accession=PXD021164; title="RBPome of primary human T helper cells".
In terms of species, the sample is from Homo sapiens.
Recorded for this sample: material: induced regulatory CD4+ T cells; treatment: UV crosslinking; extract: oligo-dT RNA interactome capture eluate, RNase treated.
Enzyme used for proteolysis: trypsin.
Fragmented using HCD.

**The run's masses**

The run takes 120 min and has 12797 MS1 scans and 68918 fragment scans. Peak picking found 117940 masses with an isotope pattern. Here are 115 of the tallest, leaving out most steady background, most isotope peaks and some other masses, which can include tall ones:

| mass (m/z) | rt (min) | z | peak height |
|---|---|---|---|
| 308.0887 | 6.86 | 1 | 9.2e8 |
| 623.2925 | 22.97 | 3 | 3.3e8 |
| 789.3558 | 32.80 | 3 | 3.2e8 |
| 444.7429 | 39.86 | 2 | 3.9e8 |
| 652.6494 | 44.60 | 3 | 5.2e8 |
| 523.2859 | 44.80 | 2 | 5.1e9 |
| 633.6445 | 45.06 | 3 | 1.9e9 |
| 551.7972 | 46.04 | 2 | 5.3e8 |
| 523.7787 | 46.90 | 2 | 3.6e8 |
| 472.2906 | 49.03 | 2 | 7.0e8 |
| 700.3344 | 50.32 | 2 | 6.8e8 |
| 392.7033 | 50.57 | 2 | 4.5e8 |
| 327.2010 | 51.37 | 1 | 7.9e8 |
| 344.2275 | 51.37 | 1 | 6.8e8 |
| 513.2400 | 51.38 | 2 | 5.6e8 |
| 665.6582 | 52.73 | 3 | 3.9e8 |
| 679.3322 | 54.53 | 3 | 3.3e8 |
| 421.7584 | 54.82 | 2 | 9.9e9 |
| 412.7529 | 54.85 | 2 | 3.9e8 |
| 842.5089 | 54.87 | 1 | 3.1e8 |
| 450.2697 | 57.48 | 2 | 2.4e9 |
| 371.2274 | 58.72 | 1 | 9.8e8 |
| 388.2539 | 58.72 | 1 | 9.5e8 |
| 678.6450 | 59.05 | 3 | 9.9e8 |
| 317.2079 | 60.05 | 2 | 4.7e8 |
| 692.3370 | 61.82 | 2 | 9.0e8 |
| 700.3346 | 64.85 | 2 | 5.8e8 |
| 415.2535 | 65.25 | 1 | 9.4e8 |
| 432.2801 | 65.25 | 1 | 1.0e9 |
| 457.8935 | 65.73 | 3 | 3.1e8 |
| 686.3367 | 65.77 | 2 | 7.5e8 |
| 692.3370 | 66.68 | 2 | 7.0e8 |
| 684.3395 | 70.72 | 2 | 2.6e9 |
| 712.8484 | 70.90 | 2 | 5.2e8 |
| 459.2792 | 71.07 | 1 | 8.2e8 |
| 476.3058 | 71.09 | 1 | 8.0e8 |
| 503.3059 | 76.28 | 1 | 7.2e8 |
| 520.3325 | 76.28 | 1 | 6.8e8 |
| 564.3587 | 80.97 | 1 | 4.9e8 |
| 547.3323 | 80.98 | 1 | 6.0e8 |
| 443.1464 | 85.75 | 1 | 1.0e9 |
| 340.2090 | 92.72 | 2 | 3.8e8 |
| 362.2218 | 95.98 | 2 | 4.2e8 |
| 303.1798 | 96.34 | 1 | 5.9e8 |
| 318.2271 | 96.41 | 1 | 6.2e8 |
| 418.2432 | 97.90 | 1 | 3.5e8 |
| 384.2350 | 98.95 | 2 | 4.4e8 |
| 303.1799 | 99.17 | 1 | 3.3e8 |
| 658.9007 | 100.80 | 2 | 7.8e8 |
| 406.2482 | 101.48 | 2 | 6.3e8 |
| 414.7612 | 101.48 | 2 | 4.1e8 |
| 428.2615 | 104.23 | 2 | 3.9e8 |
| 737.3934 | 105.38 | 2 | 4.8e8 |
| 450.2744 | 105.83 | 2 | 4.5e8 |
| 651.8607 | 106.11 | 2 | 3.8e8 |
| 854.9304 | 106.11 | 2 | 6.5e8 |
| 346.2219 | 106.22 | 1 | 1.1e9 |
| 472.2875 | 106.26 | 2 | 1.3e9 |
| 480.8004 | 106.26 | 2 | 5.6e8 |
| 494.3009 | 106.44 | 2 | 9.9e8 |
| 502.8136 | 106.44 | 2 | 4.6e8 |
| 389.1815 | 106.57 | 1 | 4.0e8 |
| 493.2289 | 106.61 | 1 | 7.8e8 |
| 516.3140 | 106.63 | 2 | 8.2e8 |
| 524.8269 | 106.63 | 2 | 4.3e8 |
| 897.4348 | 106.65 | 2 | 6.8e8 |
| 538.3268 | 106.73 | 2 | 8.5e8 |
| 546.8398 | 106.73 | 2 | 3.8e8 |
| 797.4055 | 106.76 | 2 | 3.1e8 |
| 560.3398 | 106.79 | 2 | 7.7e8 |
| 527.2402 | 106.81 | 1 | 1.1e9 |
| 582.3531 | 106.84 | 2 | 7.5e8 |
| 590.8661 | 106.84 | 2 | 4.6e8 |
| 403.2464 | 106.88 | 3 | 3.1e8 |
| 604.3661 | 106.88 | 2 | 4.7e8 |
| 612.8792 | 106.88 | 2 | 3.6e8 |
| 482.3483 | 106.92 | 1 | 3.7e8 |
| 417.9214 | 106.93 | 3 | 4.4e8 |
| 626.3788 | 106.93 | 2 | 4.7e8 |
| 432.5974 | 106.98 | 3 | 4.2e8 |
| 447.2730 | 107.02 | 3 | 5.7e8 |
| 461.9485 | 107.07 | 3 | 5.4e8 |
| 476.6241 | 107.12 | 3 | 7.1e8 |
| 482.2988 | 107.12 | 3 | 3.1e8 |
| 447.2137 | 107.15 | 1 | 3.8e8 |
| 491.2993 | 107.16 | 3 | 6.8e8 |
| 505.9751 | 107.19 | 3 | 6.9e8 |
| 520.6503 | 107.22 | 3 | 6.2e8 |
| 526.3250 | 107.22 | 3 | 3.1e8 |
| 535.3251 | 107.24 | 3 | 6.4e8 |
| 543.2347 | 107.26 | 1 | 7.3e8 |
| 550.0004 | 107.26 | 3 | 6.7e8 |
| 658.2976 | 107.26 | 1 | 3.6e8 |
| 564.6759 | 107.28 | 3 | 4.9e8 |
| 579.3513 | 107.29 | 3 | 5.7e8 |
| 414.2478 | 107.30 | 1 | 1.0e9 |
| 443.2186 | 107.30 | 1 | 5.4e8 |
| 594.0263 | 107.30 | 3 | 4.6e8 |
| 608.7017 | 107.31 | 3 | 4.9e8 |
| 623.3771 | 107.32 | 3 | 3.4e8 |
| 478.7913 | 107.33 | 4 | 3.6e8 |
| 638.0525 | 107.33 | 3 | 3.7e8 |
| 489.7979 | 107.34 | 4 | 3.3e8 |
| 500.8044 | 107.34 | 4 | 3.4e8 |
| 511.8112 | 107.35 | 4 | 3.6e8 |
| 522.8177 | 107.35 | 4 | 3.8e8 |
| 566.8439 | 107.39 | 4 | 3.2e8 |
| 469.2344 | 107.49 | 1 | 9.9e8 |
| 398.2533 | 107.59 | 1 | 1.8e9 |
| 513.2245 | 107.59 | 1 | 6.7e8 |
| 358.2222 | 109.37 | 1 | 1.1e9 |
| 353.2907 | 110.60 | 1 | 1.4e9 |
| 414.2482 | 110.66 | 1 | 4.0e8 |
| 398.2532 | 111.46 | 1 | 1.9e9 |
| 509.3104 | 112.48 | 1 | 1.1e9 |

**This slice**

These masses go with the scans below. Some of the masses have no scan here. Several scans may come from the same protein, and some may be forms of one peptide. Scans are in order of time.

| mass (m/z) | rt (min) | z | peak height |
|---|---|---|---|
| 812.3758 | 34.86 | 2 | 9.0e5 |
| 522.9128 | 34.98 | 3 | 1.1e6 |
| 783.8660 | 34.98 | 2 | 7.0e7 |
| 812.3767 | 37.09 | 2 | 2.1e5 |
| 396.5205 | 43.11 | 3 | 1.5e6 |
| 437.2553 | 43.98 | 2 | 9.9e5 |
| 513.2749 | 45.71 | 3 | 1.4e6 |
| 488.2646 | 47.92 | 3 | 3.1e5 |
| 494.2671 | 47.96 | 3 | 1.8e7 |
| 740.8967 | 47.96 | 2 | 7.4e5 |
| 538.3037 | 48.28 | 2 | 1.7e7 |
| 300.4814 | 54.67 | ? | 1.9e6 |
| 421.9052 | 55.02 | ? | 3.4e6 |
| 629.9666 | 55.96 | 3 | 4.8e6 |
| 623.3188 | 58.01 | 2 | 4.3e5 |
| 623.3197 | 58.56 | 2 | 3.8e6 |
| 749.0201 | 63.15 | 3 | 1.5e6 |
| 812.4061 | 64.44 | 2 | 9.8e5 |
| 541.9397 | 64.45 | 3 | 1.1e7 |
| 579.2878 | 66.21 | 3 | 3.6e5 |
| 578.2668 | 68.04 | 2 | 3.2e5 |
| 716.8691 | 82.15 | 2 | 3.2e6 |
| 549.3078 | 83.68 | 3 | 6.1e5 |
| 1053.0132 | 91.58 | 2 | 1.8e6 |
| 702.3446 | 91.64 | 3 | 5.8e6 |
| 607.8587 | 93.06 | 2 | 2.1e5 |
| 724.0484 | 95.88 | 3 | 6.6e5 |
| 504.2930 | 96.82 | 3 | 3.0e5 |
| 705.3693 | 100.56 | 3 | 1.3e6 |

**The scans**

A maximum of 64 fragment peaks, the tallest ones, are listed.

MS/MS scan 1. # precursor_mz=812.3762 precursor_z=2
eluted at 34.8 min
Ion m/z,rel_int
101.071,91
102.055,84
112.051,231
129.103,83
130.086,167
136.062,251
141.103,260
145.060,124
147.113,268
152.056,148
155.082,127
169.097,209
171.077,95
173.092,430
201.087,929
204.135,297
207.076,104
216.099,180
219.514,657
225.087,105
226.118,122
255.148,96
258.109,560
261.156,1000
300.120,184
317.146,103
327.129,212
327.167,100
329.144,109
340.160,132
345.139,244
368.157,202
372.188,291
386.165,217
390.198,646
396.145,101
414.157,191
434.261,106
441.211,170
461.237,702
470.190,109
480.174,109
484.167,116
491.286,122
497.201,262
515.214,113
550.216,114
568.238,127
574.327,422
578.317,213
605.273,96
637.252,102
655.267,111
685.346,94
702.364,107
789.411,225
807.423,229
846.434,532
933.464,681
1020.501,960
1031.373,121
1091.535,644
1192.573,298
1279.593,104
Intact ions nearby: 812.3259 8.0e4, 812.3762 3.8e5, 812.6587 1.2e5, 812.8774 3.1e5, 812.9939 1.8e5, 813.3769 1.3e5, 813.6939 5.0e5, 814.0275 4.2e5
Likeliest peptide: AEGSSTASSGSQLAE(cam)GK
Confidence: 0.70
Runners-up: something unlisted (prob. 0.30)
Protein: Constitutive coactivator of PPAR-gamma-like protein 1 (FAM120A, Q9NZB2), if the peptide is right
Annotated peaks:
immonium Q	101.071
immonium E	102.055
y1-18	129.103
y1-17	130.086
int GS	145.060
y1	147.113
a2	173.092
b2	201.087
y2	204.135
int SQ	216.099
b3	258.109
a4	317.146
b4-18	327.129
b4	345.139
y3-18	372.188
y3	390.198
b5-18	414.157
y4	461.237
b6-18	515.214
y5	574.327
y6-17	685.346
y7	789.411
y8	846.434
y9	933.464
y10	1020.501
y11	1091.535
y12	1192.573

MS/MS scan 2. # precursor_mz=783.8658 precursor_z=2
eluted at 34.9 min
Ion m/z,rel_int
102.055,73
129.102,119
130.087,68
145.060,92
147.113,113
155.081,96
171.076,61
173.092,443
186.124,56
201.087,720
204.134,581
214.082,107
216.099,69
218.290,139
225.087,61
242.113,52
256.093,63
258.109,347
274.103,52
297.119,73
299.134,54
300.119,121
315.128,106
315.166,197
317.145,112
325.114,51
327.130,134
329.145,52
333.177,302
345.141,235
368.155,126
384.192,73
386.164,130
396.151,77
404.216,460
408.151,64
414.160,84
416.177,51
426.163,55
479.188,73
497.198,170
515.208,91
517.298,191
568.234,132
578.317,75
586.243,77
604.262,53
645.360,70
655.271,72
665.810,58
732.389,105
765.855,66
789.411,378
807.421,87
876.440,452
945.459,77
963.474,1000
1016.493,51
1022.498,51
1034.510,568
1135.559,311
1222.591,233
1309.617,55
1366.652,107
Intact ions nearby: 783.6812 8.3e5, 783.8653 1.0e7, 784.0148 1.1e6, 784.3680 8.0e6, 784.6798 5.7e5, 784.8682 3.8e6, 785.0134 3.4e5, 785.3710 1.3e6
Likeliest peptide: AEGSSTASSGSQLAEGK
Confidence: 0.99
Runners-up: nothing close
Protein: Constitutive coactivator of PPAR-gamma-like protein 1 (FAM120A, Q9NZB2)
Annotated peaks:
immonium E	102.055
y1-18	129.102
y1-17	130.087
int GS	145.060
y1	147.113
a2	173.092
y2-18	186.124
b2	201.087
y2	204.134
int SQ	216.099
int EGS-18	256.093
b3	258.109
int EGS	274.103
y3-18	315.166
a4	317.145
b4-18	327.130
y3	333.177
b4	345.141
y4	404.216
b5-18	414.160
b6-18	515.208
y5	517.298
b7-18	586.243
b7	604.262
y6	645.360
y7	732.389
y8	789.411
y9	876.440
y10-18	945.459
y10	963.474
y11-18	1016.493
y11	1034.510
y12	1135.559
y13	1222.591
y14	1309.617
y15	1366.652

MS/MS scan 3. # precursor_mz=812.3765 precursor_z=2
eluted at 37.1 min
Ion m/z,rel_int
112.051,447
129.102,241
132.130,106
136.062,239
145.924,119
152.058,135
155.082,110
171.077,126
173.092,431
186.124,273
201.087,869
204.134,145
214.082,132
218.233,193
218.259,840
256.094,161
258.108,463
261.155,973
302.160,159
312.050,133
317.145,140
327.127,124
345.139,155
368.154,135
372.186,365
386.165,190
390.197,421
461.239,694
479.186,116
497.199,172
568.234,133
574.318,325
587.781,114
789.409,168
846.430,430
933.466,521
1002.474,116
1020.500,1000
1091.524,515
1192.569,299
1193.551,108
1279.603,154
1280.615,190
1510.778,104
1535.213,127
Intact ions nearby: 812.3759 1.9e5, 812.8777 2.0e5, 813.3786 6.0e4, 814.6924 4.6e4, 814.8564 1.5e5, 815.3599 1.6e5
Relative to scan 2, this peptide measures about 57.02 Da heavier. Shared peaks include that scan's b2, b3, b4 and y2. Shifted by that mass: that scan's y3 to 390.197, y4 to 461.239, y5 to 574.318, y7 to 789.409, y8 to 846.430.
Likeliest peptide: AEGSSTASSGSQLAE(cam)GK
Confidence: 0.65
Runners-up: AEGSSTASSGSQLAEGK(cam) (prob. 0.10); something unlisted (prob. 0.25)
Localization is not certain.
Protein: Constitutive coactivator of PPAR-gamma-like protein 1 (FAM120A, Q9NZB2), if the peptide is right
Annotated peaks, taking the likeliest candidate:
y1-18	129.102
a2	173.092
y2-18	186.124
b2	201.087
y2	204.134
b3	258.108
a4	317.145
b4-18	327.127
b4	345.139
y3-18	372.186
y3	390.197
y4	461.239
y5	574.318
y12-18^2	587.781
y7	789.409
y8	846.430
y9	933.466
y10-18	1002.474
y10	1020.500
y11	1091.524
y12	1192.569
y13	1279.603
y13+i	1280.615

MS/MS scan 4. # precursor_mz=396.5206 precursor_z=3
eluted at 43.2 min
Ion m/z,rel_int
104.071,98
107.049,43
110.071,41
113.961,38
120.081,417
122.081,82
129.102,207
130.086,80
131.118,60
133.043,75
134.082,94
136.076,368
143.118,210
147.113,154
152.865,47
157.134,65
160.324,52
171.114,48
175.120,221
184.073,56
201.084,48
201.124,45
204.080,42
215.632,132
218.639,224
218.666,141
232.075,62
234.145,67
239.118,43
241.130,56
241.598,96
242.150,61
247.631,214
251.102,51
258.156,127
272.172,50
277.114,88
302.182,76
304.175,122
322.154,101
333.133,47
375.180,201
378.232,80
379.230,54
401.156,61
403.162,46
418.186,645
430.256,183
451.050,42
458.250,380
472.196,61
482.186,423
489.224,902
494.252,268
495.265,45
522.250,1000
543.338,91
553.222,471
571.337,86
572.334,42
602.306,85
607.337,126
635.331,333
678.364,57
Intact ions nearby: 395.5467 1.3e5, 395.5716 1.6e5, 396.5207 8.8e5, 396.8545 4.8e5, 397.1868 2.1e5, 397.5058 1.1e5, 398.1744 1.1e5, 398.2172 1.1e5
Likeliest peptide: M(ox)RAFLAC(cam)M(ox)R
Confidence: 0.99
Runners-up: nothing close
Protein: Constitutive coactivator of PPAR-gamma-like protein 1 (FAM120A, Q9NZB2)
Annotated peaks:
immonium F	120.081
immonium C(cam)	133.043
y1	175.120
y3^2	241.598
y2-64	258.156
y4^2	277.114
y2	322.154
b3	375.180
y3-64	418.186
b4-64	458.250
y3	482.186
y4-64	489.224
a4	494.252
b4	522.250
y4	553.222
b5-64	571.337
y5-64	602.306
a5	607.337
b5	635.331

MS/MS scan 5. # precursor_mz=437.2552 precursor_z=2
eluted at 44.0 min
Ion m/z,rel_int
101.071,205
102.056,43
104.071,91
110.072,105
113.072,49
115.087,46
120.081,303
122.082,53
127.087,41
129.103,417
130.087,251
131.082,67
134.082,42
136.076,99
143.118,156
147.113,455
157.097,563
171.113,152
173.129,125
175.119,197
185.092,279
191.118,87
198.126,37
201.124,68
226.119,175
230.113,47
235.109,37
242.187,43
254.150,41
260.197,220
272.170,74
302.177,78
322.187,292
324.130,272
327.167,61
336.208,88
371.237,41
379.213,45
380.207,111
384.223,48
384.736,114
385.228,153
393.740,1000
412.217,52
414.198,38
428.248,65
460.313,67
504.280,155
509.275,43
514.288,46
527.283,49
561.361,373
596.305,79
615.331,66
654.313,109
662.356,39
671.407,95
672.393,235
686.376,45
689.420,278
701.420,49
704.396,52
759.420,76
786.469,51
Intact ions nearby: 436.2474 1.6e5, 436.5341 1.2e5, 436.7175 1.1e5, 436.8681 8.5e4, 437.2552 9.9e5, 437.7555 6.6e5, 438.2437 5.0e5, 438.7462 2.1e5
Likeliest peptide: SPQTSILK
Confidence: 0.99
Runners-up: nothing close
Protein: RING finger protein 214 (RNF214, Q8ND24)
Annotated peaks:
immonium Q	101.071
y1-18	129.103
y1-17	130.087
y1	147.113
a2	157.097
int SI-28	173.129
b2	185.092
int PQ-28	198.126
int SI	201.124
int PQ	226.119
int QT	230.113
y2-18	242.187
y2	260.197
int PQT	327.167
y6-18^2	336.208
y7-18^2	384.736
y7-17^2	385.228
y7^2	393.740
b4	414.198
parent-18^2	428.248
y4	460.313
int PQTSI	527.283
y5	561.361
b6-18	596.305
y6-18	671.407
y6-17	672.393
y6	689.420
y7	786.469

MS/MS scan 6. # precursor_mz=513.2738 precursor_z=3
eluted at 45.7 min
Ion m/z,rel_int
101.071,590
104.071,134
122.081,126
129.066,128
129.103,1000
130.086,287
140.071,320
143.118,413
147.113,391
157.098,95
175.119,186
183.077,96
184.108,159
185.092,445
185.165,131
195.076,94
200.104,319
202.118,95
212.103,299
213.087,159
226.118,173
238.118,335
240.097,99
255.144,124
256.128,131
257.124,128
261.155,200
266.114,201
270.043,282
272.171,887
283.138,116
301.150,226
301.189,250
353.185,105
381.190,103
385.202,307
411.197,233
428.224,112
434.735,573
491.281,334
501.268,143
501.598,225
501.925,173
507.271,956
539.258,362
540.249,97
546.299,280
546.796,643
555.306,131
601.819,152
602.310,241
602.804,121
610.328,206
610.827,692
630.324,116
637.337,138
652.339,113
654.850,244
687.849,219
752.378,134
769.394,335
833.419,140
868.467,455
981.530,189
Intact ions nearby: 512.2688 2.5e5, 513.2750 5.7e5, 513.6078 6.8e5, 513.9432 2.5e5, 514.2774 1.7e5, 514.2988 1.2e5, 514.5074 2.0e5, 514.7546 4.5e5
Likeliest peptide: QTAQQIVSH(cam)VQNK
Confidence: 0.60
Runners-up: something unlisted (prob. 0.40)
Protein: Constitutive coactivator of PPAR-gamma-like protein 1 (FAM120A, Q9NZB2), if the peptide is right
Annotated peaks:
a1	101.071
y1-18	129.103
y1-17	130.086
y1	147.113
int AQ	200.104
a2	202.118
b2-18	212.103
b2-17	213.087
int QQ	257.124
y2	261.155
b3-18	283.138
b3	301.150
int VSH(cam)	381.190
y6^2	385.202
b4-18	411.197
y7^2	434.735
y8^2	491.281
parent-18^3	507.271
b5-18	539.258
y9-18^2	546.299
y9-17^2	546.796
y9^2	555.306
y10-18^2	610.328
y10-17^2	610.827
b11-18^2	630.324
b6-18	652.339
y11^2	654.850
y6	769.394
y7	868.467

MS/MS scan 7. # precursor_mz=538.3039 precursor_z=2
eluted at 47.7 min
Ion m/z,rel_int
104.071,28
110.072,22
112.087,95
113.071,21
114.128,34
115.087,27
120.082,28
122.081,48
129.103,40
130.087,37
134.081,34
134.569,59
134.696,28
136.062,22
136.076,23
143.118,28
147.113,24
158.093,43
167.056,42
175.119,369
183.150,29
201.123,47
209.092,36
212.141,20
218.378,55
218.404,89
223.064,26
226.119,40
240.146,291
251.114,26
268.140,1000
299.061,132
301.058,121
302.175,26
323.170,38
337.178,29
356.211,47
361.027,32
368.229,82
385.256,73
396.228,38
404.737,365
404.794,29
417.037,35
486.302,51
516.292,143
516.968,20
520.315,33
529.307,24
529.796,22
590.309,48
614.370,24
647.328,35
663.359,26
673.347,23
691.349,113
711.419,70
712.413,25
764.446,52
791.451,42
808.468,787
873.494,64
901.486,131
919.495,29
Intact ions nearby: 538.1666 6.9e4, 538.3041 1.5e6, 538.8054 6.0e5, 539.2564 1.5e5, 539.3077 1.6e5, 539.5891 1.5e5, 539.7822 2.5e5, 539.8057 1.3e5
Likeliest peptide: (pyro)-QRPPQTPLR
Confidence: 0.99
Runners-up: nothing close
Protein: Constitutive coactivator of PPAR-gamma-like protein 1 (FAM120A, Q9NZB2)
Annotated peaks:
immonium R-17	112.087
y1-17	158.093
y1	175.119
int PQ	226.119
a2	240.146
b2-17	251.114
b2	268.140
int PPQ	323.170
b6-18^2	337.178
y6^2	356.211
y3-17	368.229
y3	385.256
y7-17^2	396.228
y7^2	404.737
y4	486.302
parent-18^2	529.307
parent-17^2	529.796
b5	590.309
y5	614.370
a6	663.359
b6-18	673.347
b6	691.349
y6	711.419
y7-17	791.451
y7	808.468
a8	873.494
b8	901.486

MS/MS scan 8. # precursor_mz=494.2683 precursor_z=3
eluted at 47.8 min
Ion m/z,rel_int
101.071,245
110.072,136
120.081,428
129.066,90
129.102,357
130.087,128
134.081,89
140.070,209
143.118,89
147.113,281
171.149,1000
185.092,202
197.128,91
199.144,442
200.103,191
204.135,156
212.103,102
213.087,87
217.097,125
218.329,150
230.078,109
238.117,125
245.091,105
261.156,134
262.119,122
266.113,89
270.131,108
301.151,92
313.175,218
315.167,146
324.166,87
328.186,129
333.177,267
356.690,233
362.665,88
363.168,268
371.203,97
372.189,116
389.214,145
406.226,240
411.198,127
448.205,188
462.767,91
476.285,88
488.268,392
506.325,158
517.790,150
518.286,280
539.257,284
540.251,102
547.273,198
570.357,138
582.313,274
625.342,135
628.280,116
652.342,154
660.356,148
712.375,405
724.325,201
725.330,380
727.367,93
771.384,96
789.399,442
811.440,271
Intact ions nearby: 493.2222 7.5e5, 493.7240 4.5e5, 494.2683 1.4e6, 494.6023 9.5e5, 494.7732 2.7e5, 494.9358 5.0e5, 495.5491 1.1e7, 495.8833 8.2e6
Likeliest peptide: QTAQQIVSHVQNK
Confidence: 0.99
Runners-up: nothing close
Protein: Constitutive coactivator of PPAR-gamma-like protein 1 (FAM120A, Q9NZB2)
Annotated peaks:
a1	101.071
immonium H	110.072
y1-18	129.102
y1-17	130.087
y1	147.113
b2-18	212.103
b2-17	213.087
y2	261.156
b3	301.151
y5^2	313.175
int VSH	324.166
y6^2	356.690
y3-18	371.203
y3-17	372.189
y3	389.214
y7^2	406.226
b4-18	411.198
y8^2	462.767
parent-18^3	488.268
y9-18^2	517.790
y9-17^2	518.286
b5-18	539.257
y10-17^2	582.313
y5	625.342
b6-18	652.342
y6	712.375
y7	811.440

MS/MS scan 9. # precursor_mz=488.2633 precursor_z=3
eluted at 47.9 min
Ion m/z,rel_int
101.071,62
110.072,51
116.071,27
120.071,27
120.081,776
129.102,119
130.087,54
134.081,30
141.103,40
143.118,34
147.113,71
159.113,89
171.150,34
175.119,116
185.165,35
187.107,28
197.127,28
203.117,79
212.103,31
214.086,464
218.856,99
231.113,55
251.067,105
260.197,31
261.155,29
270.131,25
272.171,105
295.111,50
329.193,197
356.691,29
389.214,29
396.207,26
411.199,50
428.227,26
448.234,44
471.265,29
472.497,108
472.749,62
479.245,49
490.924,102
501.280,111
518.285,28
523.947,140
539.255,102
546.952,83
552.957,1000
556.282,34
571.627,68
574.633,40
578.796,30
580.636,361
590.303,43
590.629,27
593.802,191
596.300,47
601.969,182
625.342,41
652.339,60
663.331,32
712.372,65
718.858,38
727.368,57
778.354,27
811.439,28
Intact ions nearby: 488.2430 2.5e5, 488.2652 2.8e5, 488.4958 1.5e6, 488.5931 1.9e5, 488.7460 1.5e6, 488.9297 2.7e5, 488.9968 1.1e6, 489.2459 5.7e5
Likeliest peptide: QT(-h2o)AQQIVSHVQNK
Confidence: 0.35
Runners-up: something unlisted (prob. 0.65)
Protein: Constitutive coactivator of PPAR-gamma-like protein 1 (FAM120A, Q9NZB2), if the peptide is right
Annotated peaks:
a1	101.071
immonium H	110.072
y1-18	129.102
y1-17	130.087
y1	147.113
b2	212.103
y2	261.155
y6^2	356.691
y3	389.214
b4	411.199
b9-18^2	479.245
y9-17^2	518.285
b5	539.255
y5	625.342
b6	652.339
y6	712.372
y7	811.439

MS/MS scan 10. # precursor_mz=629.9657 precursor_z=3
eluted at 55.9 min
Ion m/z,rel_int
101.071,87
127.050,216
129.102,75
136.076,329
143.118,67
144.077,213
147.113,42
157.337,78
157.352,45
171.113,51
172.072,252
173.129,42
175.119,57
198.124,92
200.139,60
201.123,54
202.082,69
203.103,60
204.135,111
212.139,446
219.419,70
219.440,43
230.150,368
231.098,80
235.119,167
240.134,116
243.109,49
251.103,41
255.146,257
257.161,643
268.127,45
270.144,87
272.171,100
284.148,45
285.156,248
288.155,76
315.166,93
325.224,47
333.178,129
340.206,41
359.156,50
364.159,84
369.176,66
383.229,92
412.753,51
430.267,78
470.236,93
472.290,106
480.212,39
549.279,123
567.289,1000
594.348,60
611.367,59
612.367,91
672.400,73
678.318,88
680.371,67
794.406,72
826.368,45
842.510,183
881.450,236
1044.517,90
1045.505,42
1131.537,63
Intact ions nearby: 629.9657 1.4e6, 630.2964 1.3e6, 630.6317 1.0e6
Likeliest peptide: (cam)-NLTEQNSYSNIPHEGK
Confidence: 0.85
Runners-up: something unlisted (prob. 0.15)
Protein: Constitutive coactivator of PPAR-gamma-like protein 1 (FAM120A, Q9NZB2) (or a close relative)
Annotated peaks:
immonium Q	101.071
y1-18	129.102
immonium Y	136.076
a1	144.077
y1	147.113
b1	172.072
int NS	202.082
int TE-28	203.103
y2	204.135
int TE	231.098
int PH	235.119
int QN	243.109
int SY	251.103
a2	257.161
b2-17	268.127
y5^2	284.148
b2	285.156
y3-18	315.166
y3	333.178
int TEQ	359.156
int PHE	364.159
b3-17	369.176
y4	470.236
y5-18	549.279
y5	567.289
y12-18^2	678.318
y6	680.371
b7-18	826.368
y8	881.450
y9	1044.517
y10	1131.537

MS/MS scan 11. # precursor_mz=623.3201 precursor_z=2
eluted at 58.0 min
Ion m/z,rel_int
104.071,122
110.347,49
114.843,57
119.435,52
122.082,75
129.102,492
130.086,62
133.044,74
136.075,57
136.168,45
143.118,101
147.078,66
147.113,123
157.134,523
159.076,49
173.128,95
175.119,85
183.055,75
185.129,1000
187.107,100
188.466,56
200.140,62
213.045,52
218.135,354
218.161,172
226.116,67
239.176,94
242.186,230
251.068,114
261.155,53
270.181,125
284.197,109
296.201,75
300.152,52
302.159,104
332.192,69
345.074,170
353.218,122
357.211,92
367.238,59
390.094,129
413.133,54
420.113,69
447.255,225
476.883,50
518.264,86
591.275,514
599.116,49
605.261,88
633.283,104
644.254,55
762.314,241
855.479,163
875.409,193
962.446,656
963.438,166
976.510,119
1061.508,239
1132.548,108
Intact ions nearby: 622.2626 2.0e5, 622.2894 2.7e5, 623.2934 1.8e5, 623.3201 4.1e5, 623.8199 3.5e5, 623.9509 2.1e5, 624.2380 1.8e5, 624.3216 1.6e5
Likeliest peptide: IAVSIEDE(cam)ANK
Confidence: 0.65
Runners-up: IAVSIED(cam)EANK (prob. 0.10); something unlisted (prob. 0.25)
Localization is not certain.
Protein: Constitutive coactivator of PPAR-gamma-like protein 1 (FAM120A, Q9NZB2), if the peptide is right
Annotated peaks, taking the likeliest candidate:
y1-18	129.102
y1-17	130.086
y1	147.113
a2	157.134
b2	185.129
int VS	187.107
y2	261.155
b3	284.197
y3	332.192
b4-18	353.218
y5	633.283
y7	875.409
y8	962.446
y9	1061.508
y10	1132.548

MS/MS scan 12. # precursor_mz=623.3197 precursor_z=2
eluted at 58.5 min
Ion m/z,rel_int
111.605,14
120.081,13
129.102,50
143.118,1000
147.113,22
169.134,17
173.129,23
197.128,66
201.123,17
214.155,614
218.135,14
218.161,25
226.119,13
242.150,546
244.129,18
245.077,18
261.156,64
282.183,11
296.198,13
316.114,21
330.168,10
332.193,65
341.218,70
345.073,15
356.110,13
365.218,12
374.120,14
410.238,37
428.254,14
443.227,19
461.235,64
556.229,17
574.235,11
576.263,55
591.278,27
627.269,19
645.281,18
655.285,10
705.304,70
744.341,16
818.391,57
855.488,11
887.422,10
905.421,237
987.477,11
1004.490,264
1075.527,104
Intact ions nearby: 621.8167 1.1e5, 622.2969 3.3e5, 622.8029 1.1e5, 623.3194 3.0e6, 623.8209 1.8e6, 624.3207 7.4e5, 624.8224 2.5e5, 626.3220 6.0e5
Likeliest peptide: (cam)-IAVSIEDEANK
Confidence: 0.85
Runners-up: something unlisted (prob. 0.15)
Protein: Constitutive coactivator of PPAR-gamma-like protein 1 (FAM120A, Q9NZB2)
Annotated peaks:
y1-18	129.102
a1	143.118
y1	147.113
int SI-28	173.129
int SI	201.123
a2	214.155
b2	242.150
y2-17	244.129
int ED	245.077
y2	261.156
int DEA	316.114
int SIE	330.168
y3	332.193
b3	341.218
int EDE-18	356.110
int EDE	374.120
b4-18	410.238
b4	428.254
y4-18	443.227
y4	461.235
y5	576.263
y6	705.304
y7	818.391
y8	905.421
y9	1004.490
y10	1075.527

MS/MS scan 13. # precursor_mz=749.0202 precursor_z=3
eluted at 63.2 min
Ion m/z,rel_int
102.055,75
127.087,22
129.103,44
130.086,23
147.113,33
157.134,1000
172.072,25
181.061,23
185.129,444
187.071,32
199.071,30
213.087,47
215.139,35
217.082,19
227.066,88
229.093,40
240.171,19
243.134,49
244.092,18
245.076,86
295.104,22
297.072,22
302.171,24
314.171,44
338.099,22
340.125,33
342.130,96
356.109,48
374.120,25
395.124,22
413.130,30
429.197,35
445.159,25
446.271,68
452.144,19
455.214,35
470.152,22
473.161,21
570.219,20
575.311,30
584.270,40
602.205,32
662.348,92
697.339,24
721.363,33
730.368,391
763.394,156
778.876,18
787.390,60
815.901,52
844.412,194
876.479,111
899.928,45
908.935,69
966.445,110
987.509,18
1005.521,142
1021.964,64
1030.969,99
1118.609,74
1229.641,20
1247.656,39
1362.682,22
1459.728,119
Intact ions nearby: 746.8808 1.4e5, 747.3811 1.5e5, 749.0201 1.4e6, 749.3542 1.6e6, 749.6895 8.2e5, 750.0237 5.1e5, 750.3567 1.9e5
Likeliest peptide: AIEDEGGNPDEIEITSEGNKK
Confidence: 0.99
Runners-up: nothing close
Protein: Scaffold attachment factor B1 (SAFB, Q15424)
Annotated peaks:
immonium E	102.055
y1-18	129.103
y1-17	130.086
y1	147.113
a2	157.134
int GN	172.072
b2	185.129
int EG	187.071
int SE-18	199.071
int PD	213.087
int IT	215.139
int SE	217.082
int ED-18	227.066
int GGN	229.093
int IE	243.134
int EGG	244.092
int ED	245.076
int ITS	302.171
b3	314.171
int PDE	342.130
int EDE-18	356.109
int EDE	374.120
b4	429.197
y4	446.271
int PDEI	455.214
y5	575.311
y6	662.348
int PDEIEI	697.339
y13-18^2	721.363
y13^2	730.368
y7	763.394
y14-17^2	778.876
y14^2	787.390
y15^2	815.901
y16^2	844.412
y8	876.479
y17-18^2	899.928
y17^2	908.935
y18^2	966.445
y9-18	987.509
y9	1005.521
y19-18^2	1021.964
y19^2	1030.969
y10	1118.609
y11-18	1229.641
y11	1247.656
y12	1362.682
y13	1459.728

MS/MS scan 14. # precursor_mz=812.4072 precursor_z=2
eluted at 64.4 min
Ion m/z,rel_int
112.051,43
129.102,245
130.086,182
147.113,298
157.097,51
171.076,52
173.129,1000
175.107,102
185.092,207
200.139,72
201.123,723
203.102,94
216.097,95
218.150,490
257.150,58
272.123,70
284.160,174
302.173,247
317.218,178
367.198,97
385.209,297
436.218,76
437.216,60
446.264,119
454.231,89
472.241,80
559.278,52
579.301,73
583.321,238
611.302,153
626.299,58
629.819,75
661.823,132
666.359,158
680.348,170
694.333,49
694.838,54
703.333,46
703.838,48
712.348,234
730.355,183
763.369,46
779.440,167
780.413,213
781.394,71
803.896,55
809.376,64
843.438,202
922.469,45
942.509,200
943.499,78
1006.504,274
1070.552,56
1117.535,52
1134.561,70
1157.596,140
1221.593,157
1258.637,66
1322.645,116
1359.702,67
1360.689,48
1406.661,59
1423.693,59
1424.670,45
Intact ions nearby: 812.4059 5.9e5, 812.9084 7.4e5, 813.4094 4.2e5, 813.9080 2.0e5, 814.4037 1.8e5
Likeliest peptide: SLTTSQYLM(ox)HEVAK
Confidence: 0.99
Runners-up: nothing close
Protein: Constitutive coactivator of PPAR-gamma-like protein 1 (FAM120A, Q9NZB2)
Annotated peaks:
y1-18	129.102
y1-17	130.086
y1	147.113
a2	173.129
int TT-28	175.107
int TT-18	185.092
y2-18	200.139
b2	201.123
int TT	203.102
int SQ	216.097
y2	218.150
b3-18	284.160
b3	302.173
y3	317.218
b4-18	385.209
int HEVA	437.216
y4	446.264
b5-18	472.241
y10-64^2	579.301
y5	583.321
y10^2	611.302
y11^2	661.823
y6-64	666.359
y12-64^2	680.348
b12^2	703.838
y12^2	712.348
y6	730.355
b7-18	763.369
y7-64	779.440
parent-17^2	803.896
y7	843.438
y8-64	942.509
y8	1006.504
y9-17	1117.535
y9	1134.561
y10-64	1157.596
y10	1221.593
y11-64	1258.637
y11	1322.645
b12	1406.661
y12	1423.693

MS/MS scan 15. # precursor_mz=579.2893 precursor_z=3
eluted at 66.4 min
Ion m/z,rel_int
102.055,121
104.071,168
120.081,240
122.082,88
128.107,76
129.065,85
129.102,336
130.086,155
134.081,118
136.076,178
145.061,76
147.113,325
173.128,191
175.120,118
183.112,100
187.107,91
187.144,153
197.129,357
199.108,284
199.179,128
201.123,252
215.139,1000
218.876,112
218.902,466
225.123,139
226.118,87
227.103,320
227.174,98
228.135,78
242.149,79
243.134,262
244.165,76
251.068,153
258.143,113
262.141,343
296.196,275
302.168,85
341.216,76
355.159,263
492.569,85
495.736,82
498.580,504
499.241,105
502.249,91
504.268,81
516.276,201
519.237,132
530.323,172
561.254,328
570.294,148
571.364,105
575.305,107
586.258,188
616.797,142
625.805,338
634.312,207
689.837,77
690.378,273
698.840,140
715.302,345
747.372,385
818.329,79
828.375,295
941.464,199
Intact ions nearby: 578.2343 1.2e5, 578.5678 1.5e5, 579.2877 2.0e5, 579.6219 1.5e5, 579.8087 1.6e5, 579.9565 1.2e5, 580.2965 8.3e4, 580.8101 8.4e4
Likeliest peptide: ELPEQLQEH(cam)AIEDK
Confidence: 0.60
Runners-up: ELPEQLQE(cam)HAIEDK (prob. 0.10); something unlisted (prob. 0.30)
Localization is not certain.
Protein: Scaffold attachment factor B1 (SAFB, Q15424), if the peptide is right
Annotated peaks, taking the likeliest candidate:
a1	102.055
y1-18	129.102
y1-17	130.086
y1	147.113
a2	215.139
b2-18	225.123
b2	243.134
y2	262.141
int PEQ	355.159
y12^3	498.580
y4	504.268
y9^2	570.294
y5	575.305
b10^2	616.797
y10-17^2	625.805
y10^2	634.312
y11-18^2	689.837
y11^2	698.840
y12^2	747.372

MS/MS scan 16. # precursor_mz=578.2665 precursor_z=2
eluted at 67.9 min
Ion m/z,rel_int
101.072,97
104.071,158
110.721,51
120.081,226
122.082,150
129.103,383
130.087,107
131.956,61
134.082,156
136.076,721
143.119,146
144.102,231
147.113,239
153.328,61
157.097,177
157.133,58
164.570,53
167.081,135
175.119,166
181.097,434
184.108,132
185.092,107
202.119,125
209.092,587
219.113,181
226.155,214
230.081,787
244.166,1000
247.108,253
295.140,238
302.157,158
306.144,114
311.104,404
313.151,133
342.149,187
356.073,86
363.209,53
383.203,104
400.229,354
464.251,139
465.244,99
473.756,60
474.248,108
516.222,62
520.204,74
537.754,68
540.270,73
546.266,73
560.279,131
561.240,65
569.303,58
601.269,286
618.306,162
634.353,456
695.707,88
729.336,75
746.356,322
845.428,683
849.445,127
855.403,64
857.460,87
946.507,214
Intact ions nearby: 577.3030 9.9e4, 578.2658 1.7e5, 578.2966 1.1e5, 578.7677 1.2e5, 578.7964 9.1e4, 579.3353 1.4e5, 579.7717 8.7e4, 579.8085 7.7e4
Likeliest peptide: YM(ox)VQW(diox)PGAR
Confidence: 0.90
Runners-up: nothing close
Protein: Constitutive coactivator of PPAR-gamma-like protein 1 (FAM120A, Q9NZB2)
Annotated peaks:
immonium Q	101.072
immonium Y	136.076
y1	175.119
b2-64	247.108
b2	311.104
y4-17	383.203
y4	400.229
parent-64^2	546.266
y5-17	601.269
y5	618.306
y6-17	729.336
y6	746.356
y7	845.428

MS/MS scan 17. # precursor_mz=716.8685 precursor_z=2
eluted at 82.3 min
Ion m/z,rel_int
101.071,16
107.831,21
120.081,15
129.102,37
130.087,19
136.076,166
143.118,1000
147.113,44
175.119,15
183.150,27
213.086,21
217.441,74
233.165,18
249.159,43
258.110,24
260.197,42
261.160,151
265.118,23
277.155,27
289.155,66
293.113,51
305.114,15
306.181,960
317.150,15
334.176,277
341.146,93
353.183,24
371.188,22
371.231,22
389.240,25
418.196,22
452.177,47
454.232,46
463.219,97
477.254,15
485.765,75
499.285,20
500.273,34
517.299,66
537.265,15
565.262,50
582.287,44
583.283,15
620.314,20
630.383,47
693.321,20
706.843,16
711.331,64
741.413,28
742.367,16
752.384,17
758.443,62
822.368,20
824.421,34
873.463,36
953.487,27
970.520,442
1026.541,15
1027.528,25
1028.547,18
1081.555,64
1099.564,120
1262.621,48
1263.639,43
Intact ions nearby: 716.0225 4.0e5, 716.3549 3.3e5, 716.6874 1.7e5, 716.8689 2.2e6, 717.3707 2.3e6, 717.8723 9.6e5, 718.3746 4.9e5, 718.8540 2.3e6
Likeliest peptide: (cam)-LYEPDQLQELK
Confidence: 0.85
Runners-up: something unlisted (prob. 0.15)
Protein: Constitutive coactivator of PPAR-gamma-like protein 1 (FAM120A, Q9NZB2)
Annotated peaks:
immonium Q	101.071
y1-18	129.102
y1-17	130.087
immonium Y	136.076
a1	143.118
y1	147.113
int PD	213.086
int QE	258.110
y2	260.197
int YE-28	265.118
int YE	293.113
a2	306.181
b2	334.176
int PDQ	341.146
y3-18	371.231
y3	389.240
int PDQL	454.232
b3	463.219
y8-17^2	477.254
y8^2	485.765
y4-18	499.285
y4-17	500.273
y4	517.299
int PDQLQ	582.287
y5	630.383
int PDQLQE	711.331
y6-17	741.413
y6	758.443
y7	873.463
y8-17	953.487
y8	970.520
y9-18	1081.555
y9	1099.564
y10	1262.621

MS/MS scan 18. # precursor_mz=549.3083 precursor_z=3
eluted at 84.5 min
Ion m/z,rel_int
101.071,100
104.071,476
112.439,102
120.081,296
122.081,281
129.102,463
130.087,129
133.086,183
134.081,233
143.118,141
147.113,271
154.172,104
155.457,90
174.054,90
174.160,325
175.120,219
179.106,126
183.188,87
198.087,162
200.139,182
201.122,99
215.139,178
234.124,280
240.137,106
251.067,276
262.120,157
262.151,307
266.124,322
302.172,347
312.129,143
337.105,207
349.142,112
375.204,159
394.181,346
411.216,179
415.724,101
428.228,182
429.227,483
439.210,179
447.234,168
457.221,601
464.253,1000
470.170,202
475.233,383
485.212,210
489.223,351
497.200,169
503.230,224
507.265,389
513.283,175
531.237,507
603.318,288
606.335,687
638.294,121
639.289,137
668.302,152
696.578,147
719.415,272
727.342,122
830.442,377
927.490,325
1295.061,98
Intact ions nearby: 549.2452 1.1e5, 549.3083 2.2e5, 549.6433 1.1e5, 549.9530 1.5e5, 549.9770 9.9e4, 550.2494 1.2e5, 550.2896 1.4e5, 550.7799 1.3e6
Likeliest peptide: AH(cam)QLVLPPC(cam)DVVIK
Confidence: 0.45
Runners-up: (cam)-AHQLVLPPC(cam)DVVIK (prob. 0.25); something unlisted (prob. 0.30)
Localization is not certain.
Protein: Constitutive coactivator of PPAR-gamma-like protein 1 (FAM120A, Q9NZB2) (or a close relative), if the peptide is right
Annotated peaks, taking the likeliest candidate:
immonium Q	101.071
y1-18	129.102
y1-17	130.087
y1	147.113
b2	266.124
b3	394.181
y7^2	415.724
y8^2	464.253
int PPC(cam)D	470.170
b4	507.265
b5	606.335
int PPC(cam)DVV	668.302
b6	719.415
y7	830.442
y8	927.490

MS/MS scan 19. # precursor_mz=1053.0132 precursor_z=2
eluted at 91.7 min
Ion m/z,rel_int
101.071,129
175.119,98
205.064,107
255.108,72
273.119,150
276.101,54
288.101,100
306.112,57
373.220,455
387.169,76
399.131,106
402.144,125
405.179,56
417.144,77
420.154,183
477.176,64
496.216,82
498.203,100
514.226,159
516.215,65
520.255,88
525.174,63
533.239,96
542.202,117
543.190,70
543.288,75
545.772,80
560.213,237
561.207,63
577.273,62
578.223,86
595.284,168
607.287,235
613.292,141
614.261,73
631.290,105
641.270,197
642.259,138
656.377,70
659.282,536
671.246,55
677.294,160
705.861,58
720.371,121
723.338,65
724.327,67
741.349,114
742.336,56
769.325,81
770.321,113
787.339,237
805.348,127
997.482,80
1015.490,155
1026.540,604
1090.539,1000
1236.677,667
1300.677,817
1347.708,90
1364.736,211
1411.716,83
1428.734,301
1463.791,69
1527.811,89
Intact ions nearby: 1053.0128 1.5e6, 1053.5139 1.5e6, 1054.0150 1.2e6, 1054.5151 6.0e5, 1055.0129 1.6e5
Likeliest peptide: GSQM(ox)GTVQPIPC(cam)LLSM(ox)PTR
Confidence: 0.99
Runners-up: nothing close
Protein: Constitutive coactivator of PPAR-gamma-like protein 1 (FAM120A, Q9NZB2)
Annotated peaks:
immonium Q	101.071
y1	175.119
int M(ox)G	205.064
b3-18	255.108
b3	273.119
int QM(ox)	276.101
int M(ox)GT-18	288.101
int M(ox)GT	306.112
y3	373.220
b4-18	402.144
int M(ox)GTV	405.179
b4	420.154
b5	477.176
b6-64	514.226
y4	520.255
y5-64	543.288
y9^2	545.772
b6-18	560.213
b6	578.223
y5	607.287
b7-64	613.292
y6-64	656.377
b7-18	659.282
b7	677.294
y12-18^2	705.861
y6	720.371
b8-64	741.349
b8-18	787.339
b8	805.348
b10-18	997.482
b10	1015.490
y9-64	1026.540
y9	1090.539
y11-64	1236.677
y11	1300.677
y12-64	1364.736
y12-17	1411.716
y12	1428.734
y13	1527.811

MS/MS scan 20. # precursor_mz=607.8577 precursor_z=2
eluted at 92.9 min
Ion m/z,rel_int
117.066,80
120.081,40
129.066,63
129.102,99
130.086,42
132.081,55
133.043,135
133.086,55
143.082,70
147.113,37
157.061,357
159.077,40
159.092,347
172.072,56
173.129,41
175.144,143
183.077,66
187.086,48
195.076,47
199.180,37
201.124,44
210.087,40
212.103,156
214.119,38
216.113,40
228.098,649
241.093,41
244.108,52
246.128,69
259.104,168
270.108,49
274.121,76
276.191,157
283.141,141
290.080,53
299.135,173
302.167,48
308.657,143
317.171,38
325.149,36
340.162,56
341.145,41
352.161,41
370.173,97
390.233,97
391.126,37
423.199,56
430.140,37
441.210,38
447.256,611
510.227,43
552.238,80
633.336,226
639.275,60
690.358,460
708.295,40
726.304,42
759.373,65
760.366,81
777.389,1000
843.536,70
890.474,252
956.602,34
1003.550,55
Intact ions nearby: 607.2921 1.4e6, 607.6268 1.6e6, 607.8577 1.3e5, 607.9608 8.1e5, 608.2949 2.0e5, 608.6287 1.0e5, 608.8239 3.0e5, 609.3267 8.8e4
Likeliest peptide: (cam)-SNLGSVVLQLK
Confidence: 0.25
Runners-up: something unlisted (prob. 0.75)
Protein: ATP-dependent RNA helicase DHX15 (DHX15, O43143), if the peptide is right
Annotated peaks:
a1	117.066
y1-18	129.102
y1-17	130.086
y1	147.113
b2-18	241.093
b2	259.104
y8	843.536
y9	956.602

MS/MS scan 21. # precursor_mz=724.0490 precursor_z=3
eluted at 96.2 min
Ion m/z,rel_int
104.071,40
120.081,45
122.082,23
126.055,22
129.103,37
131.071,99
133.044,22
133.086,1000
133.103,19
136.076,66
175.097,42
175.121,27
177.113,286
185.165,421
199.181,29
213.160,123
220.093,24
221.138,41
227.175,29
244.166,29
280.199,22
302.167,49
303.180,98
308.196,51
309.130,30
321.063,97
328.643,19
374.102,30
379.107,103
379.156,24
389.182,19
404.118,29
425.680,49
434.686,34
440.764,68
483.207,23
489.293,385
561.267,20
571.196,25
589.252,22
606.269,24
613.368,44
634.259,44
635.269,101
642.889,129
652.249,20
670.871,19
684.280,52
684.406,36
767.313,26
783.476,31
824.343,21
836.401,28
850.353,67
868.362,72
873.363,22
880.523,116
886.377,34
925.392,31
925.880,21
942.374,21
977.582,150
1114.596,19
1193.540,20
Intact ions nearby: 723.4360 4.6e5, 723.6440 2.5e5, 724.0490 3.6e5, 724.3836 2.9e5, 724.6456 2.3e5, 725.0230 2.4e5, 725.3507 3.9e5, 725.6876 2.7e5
Likeliest peptide: NH(cam)M(ox)DITTPPLPPVAPEVLR
Confidence: 0.50
Runners-up: (cam)-NHM(ox)DITTPPLPPVAPEVLR (prob. 0.25); something unlisted (prob. 0.25)
Localization is not certain.
Protein: Constitutive coactivator of PPAR-gamma-like protein 1 (FAM120A, Q9NZB2), if the peptide is right
Annotated peaks, taking the likeliest candidate:
y1	175.121
int PPL	308.196
b2	309.130
b7-18^2	434.686
y8^2	440.764
b8-18^2	483.207
y9^2	489.293
b4	571.196
y5	613.368
y12^2	642.889
b5	684.280
y6	684.406
b6-18	767.313
y7	783.476
b7-18	868.362
y8	880.523
b7	886.377
y9	977.582

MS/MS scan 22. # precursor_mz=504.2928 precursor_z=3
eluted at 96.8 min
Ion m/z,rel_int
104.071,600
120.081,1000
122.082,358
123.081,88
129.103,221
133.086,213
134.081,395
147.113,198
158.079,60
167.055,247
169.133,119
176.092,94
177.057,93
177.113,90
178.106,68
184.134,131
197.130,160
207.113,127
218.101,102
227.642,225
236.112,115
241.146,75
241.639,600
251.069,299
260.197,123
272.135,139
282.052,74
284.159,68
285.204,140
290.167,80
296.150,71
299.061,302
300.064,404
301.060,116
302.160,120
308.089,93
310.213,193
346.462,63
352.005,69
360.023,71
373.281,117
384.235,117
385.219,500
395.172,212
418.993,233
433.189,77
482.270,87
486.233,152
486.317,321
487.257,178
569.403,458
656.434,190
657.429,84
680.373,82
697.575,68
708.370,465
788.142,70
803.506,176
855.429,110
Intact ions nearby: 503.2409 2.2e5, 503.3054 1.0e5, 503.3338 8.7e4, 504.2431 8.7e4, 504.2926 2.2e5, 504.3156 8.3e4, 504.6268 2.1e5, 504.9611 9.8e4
Likeliest peptide: N(deam)RLPPEFSPVIIK
Confidence: 0.99
Runners-up: nothing close
Protein: Constitutive coactivator of PPAR-gamma-like protein 1 (FAM120A, Q9NZB2)
Annotated peaks:
immonium F	120.081
y1-18	129.103
y1	147.113
b4^2	241.639
y2	260.197
b2	272.135
int SPV	284.159
y5^2	285.204
b5^2	290.167
int PVI	310.213
y3	373.281
b3	385.219
b4	482.270
y5	569.403
y6	656.434
a6	680.373
b6	708.370
y7	803.506
b7	855.429

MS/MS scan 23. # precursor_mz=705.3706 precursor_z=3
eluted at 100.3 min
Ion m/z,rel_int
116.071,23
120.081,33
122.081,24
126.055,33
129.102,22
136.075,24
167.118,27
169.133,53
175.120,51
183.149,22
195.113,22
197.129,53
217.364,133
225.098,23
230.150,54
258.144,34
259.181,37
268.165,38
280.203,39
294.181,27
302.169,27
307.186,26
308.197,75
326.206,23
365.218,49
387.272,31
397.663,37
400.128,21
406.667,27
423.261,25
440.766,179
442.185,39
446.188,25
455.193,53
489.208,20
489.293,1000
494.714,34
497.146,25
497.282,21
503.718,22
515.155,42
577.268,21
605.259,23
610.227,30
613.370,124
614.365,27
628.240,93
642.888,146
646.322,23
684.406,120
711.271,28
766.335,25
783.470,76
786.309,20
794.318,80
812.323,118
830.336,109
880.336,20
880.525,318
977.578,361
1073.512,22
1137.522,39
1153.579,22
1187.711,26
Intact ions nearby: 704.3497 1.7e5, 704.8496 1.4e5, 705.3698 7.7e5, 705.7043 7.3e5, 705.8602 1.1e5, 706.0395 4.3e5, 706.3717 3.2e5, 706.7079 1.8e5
Likeliest peptide: N(deam)HM(ox)DITTPPLPPVAPEVLR
Confidence: 0.95
Runners-up: nothing close
Protein: Constitutive coactivator of PPAR-gamma-like protein 1 (FAM120A, Q9NZB2)
Annotated peaks:
int PP-28	167.118
int PV-28	169.133
y1	175.120
int PP	195.113
int PV	197.129
a2	225.098
int PVA	268.165
int PPV	294.181
y5^2	307.186
int PPL	308.197
int PPVA	365.218
y3	387.272
b3	400.128
b7-18^2	406.667
y8^2	440.766
b8-18^2	455.193
y9^2	489.293
b4-18	497.146
b9-18^2	503.718
b4	515.155
b5-18	610.227
y5	613.370
b5	628.240
y12^2	642.888
y6	684.406
b6-18	711.271
b7-64	766.335
y7	783.470
b7-18	812.323
b7	830.336
y8	880.525
y9	977.578
b10	1137.522
y11	1187.711

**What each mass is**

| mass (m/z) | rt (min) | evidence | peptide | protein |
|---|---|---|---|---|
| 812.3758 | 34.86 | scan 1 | AEGSSTASSGSQLAE(cam)GK (uncertain) | FAM120A, if the peptide is right |
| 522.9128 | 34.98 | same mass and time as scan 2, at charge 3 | AEGSSTASSGSQLAEGK | FAM120A |
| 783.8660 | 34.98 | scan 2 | AEGSSTASSGSQLAEGK | FAM120A |
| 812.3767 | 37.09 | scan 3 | AEGSSTASSGSQLAE(cam)GK (uncertain) | FAM120A, if the peptide is right |
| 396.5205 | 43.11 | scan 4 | M(ox)RAFLAC(cam)M(ox)R | FAM120A |
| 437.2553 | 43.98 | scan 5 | SPQTSILK | RNF214 |
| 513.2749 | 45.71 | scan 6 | QTAQQIVSH(cam)VQNK (uncertain) | FAM120A, if the peptide is right |
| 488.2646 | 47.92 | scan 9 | QT(-h2o)AQQIVSHVQNK (only a guess) | FAM120A, if the peptide is right |
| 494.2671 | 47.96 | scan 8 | QTAQQIVSHVQNK | FAM120A |
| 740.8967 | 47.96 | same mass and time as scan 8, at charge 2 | QTAQQIVSHVQNK | FAM120A |
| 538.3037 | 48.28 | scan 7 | (pyro)-QRPPQTPLR | FAM120A |
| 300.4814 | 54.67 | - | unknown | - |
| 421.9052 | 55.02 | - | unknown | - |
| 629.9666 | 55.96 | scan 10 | (cam)-NLTEQNSYSNIPHEGK | FAM120A (or a close relative) |
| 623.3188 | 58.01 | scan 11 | IAVSIEDE(cam)ANK (uncertain) | FAM120A, if the peptide is right |
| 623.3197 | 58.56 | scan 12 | (cam)-IAVSIEDEANK | FAM120A |
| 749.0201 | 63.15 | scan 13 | AIEDEGGNPDEIEITSEGNKK | SAFB |
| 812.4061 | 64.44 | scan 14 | SLTTSQYLM(ox)HEVAK | FAM120A |
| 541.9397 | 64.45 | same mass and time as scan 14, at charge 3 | SLTTSQYLM(ox)HEVAK | FAM120A |
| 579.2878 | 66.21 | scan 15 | ELPEQLQEH(cam)AIEDK (uncertain) | SAFB, if the peptide is right |
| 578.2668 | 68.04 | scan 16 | YM(ox)VQW(diox)PGAR | FAM120A |
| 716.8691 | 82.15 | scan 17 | (cam)-LYEPDQLQELK | FAM120A |
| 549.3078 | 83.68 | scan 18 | AH(cam)QLVLPPC(cam)DVVIK (only a guess) | FAM120A (or a close relative), if the peptide is right |
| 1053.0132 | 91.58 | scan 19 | GSQM(ox)GTVQPIPC(cam)LLSM(ox)PTR | FAM120A |
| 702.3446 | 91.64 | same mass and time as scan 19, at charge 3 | GSQM(ox)GTVQPIPC(cam)LLSM(ox)PTR | FAM120A |
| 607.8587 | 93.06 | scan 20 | (cam)-SNLGSVVLQLK (only a guess) | DHX15, if the peptide is right |
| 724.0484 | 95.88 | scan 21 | NH(cam)M(ox)DITTPPLPPVAPEVLR (only a guess) | FAM120A, if the peptide is right |
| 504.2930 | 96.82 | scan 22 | N(deam)RLPPEFSPVIIK | FAM120A |
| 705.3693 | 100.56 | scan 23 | N(deam)HM(ox)DITTPPLPPVAPEVLR | FAM120A |

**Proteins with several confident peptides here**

- Scans 2, 4, 7, 8, 10, 12, 14, 16, 17, 19, 22 and 23: 12 peptides of Constitutive coactivator of PPAR-gamma-like protein 1 (FAM120A, Q9NZB2). These scans cover residues 37-45, 117-129, 211-224, 411-426, 503-557, 583-593, 631-643, 688-696, 721-729 and 748-758 of its 1118 residues. 1 of the peptides could also come from a close relative. Scans 1, 3, 6, 9, 11, 18 and 21 may belong here too.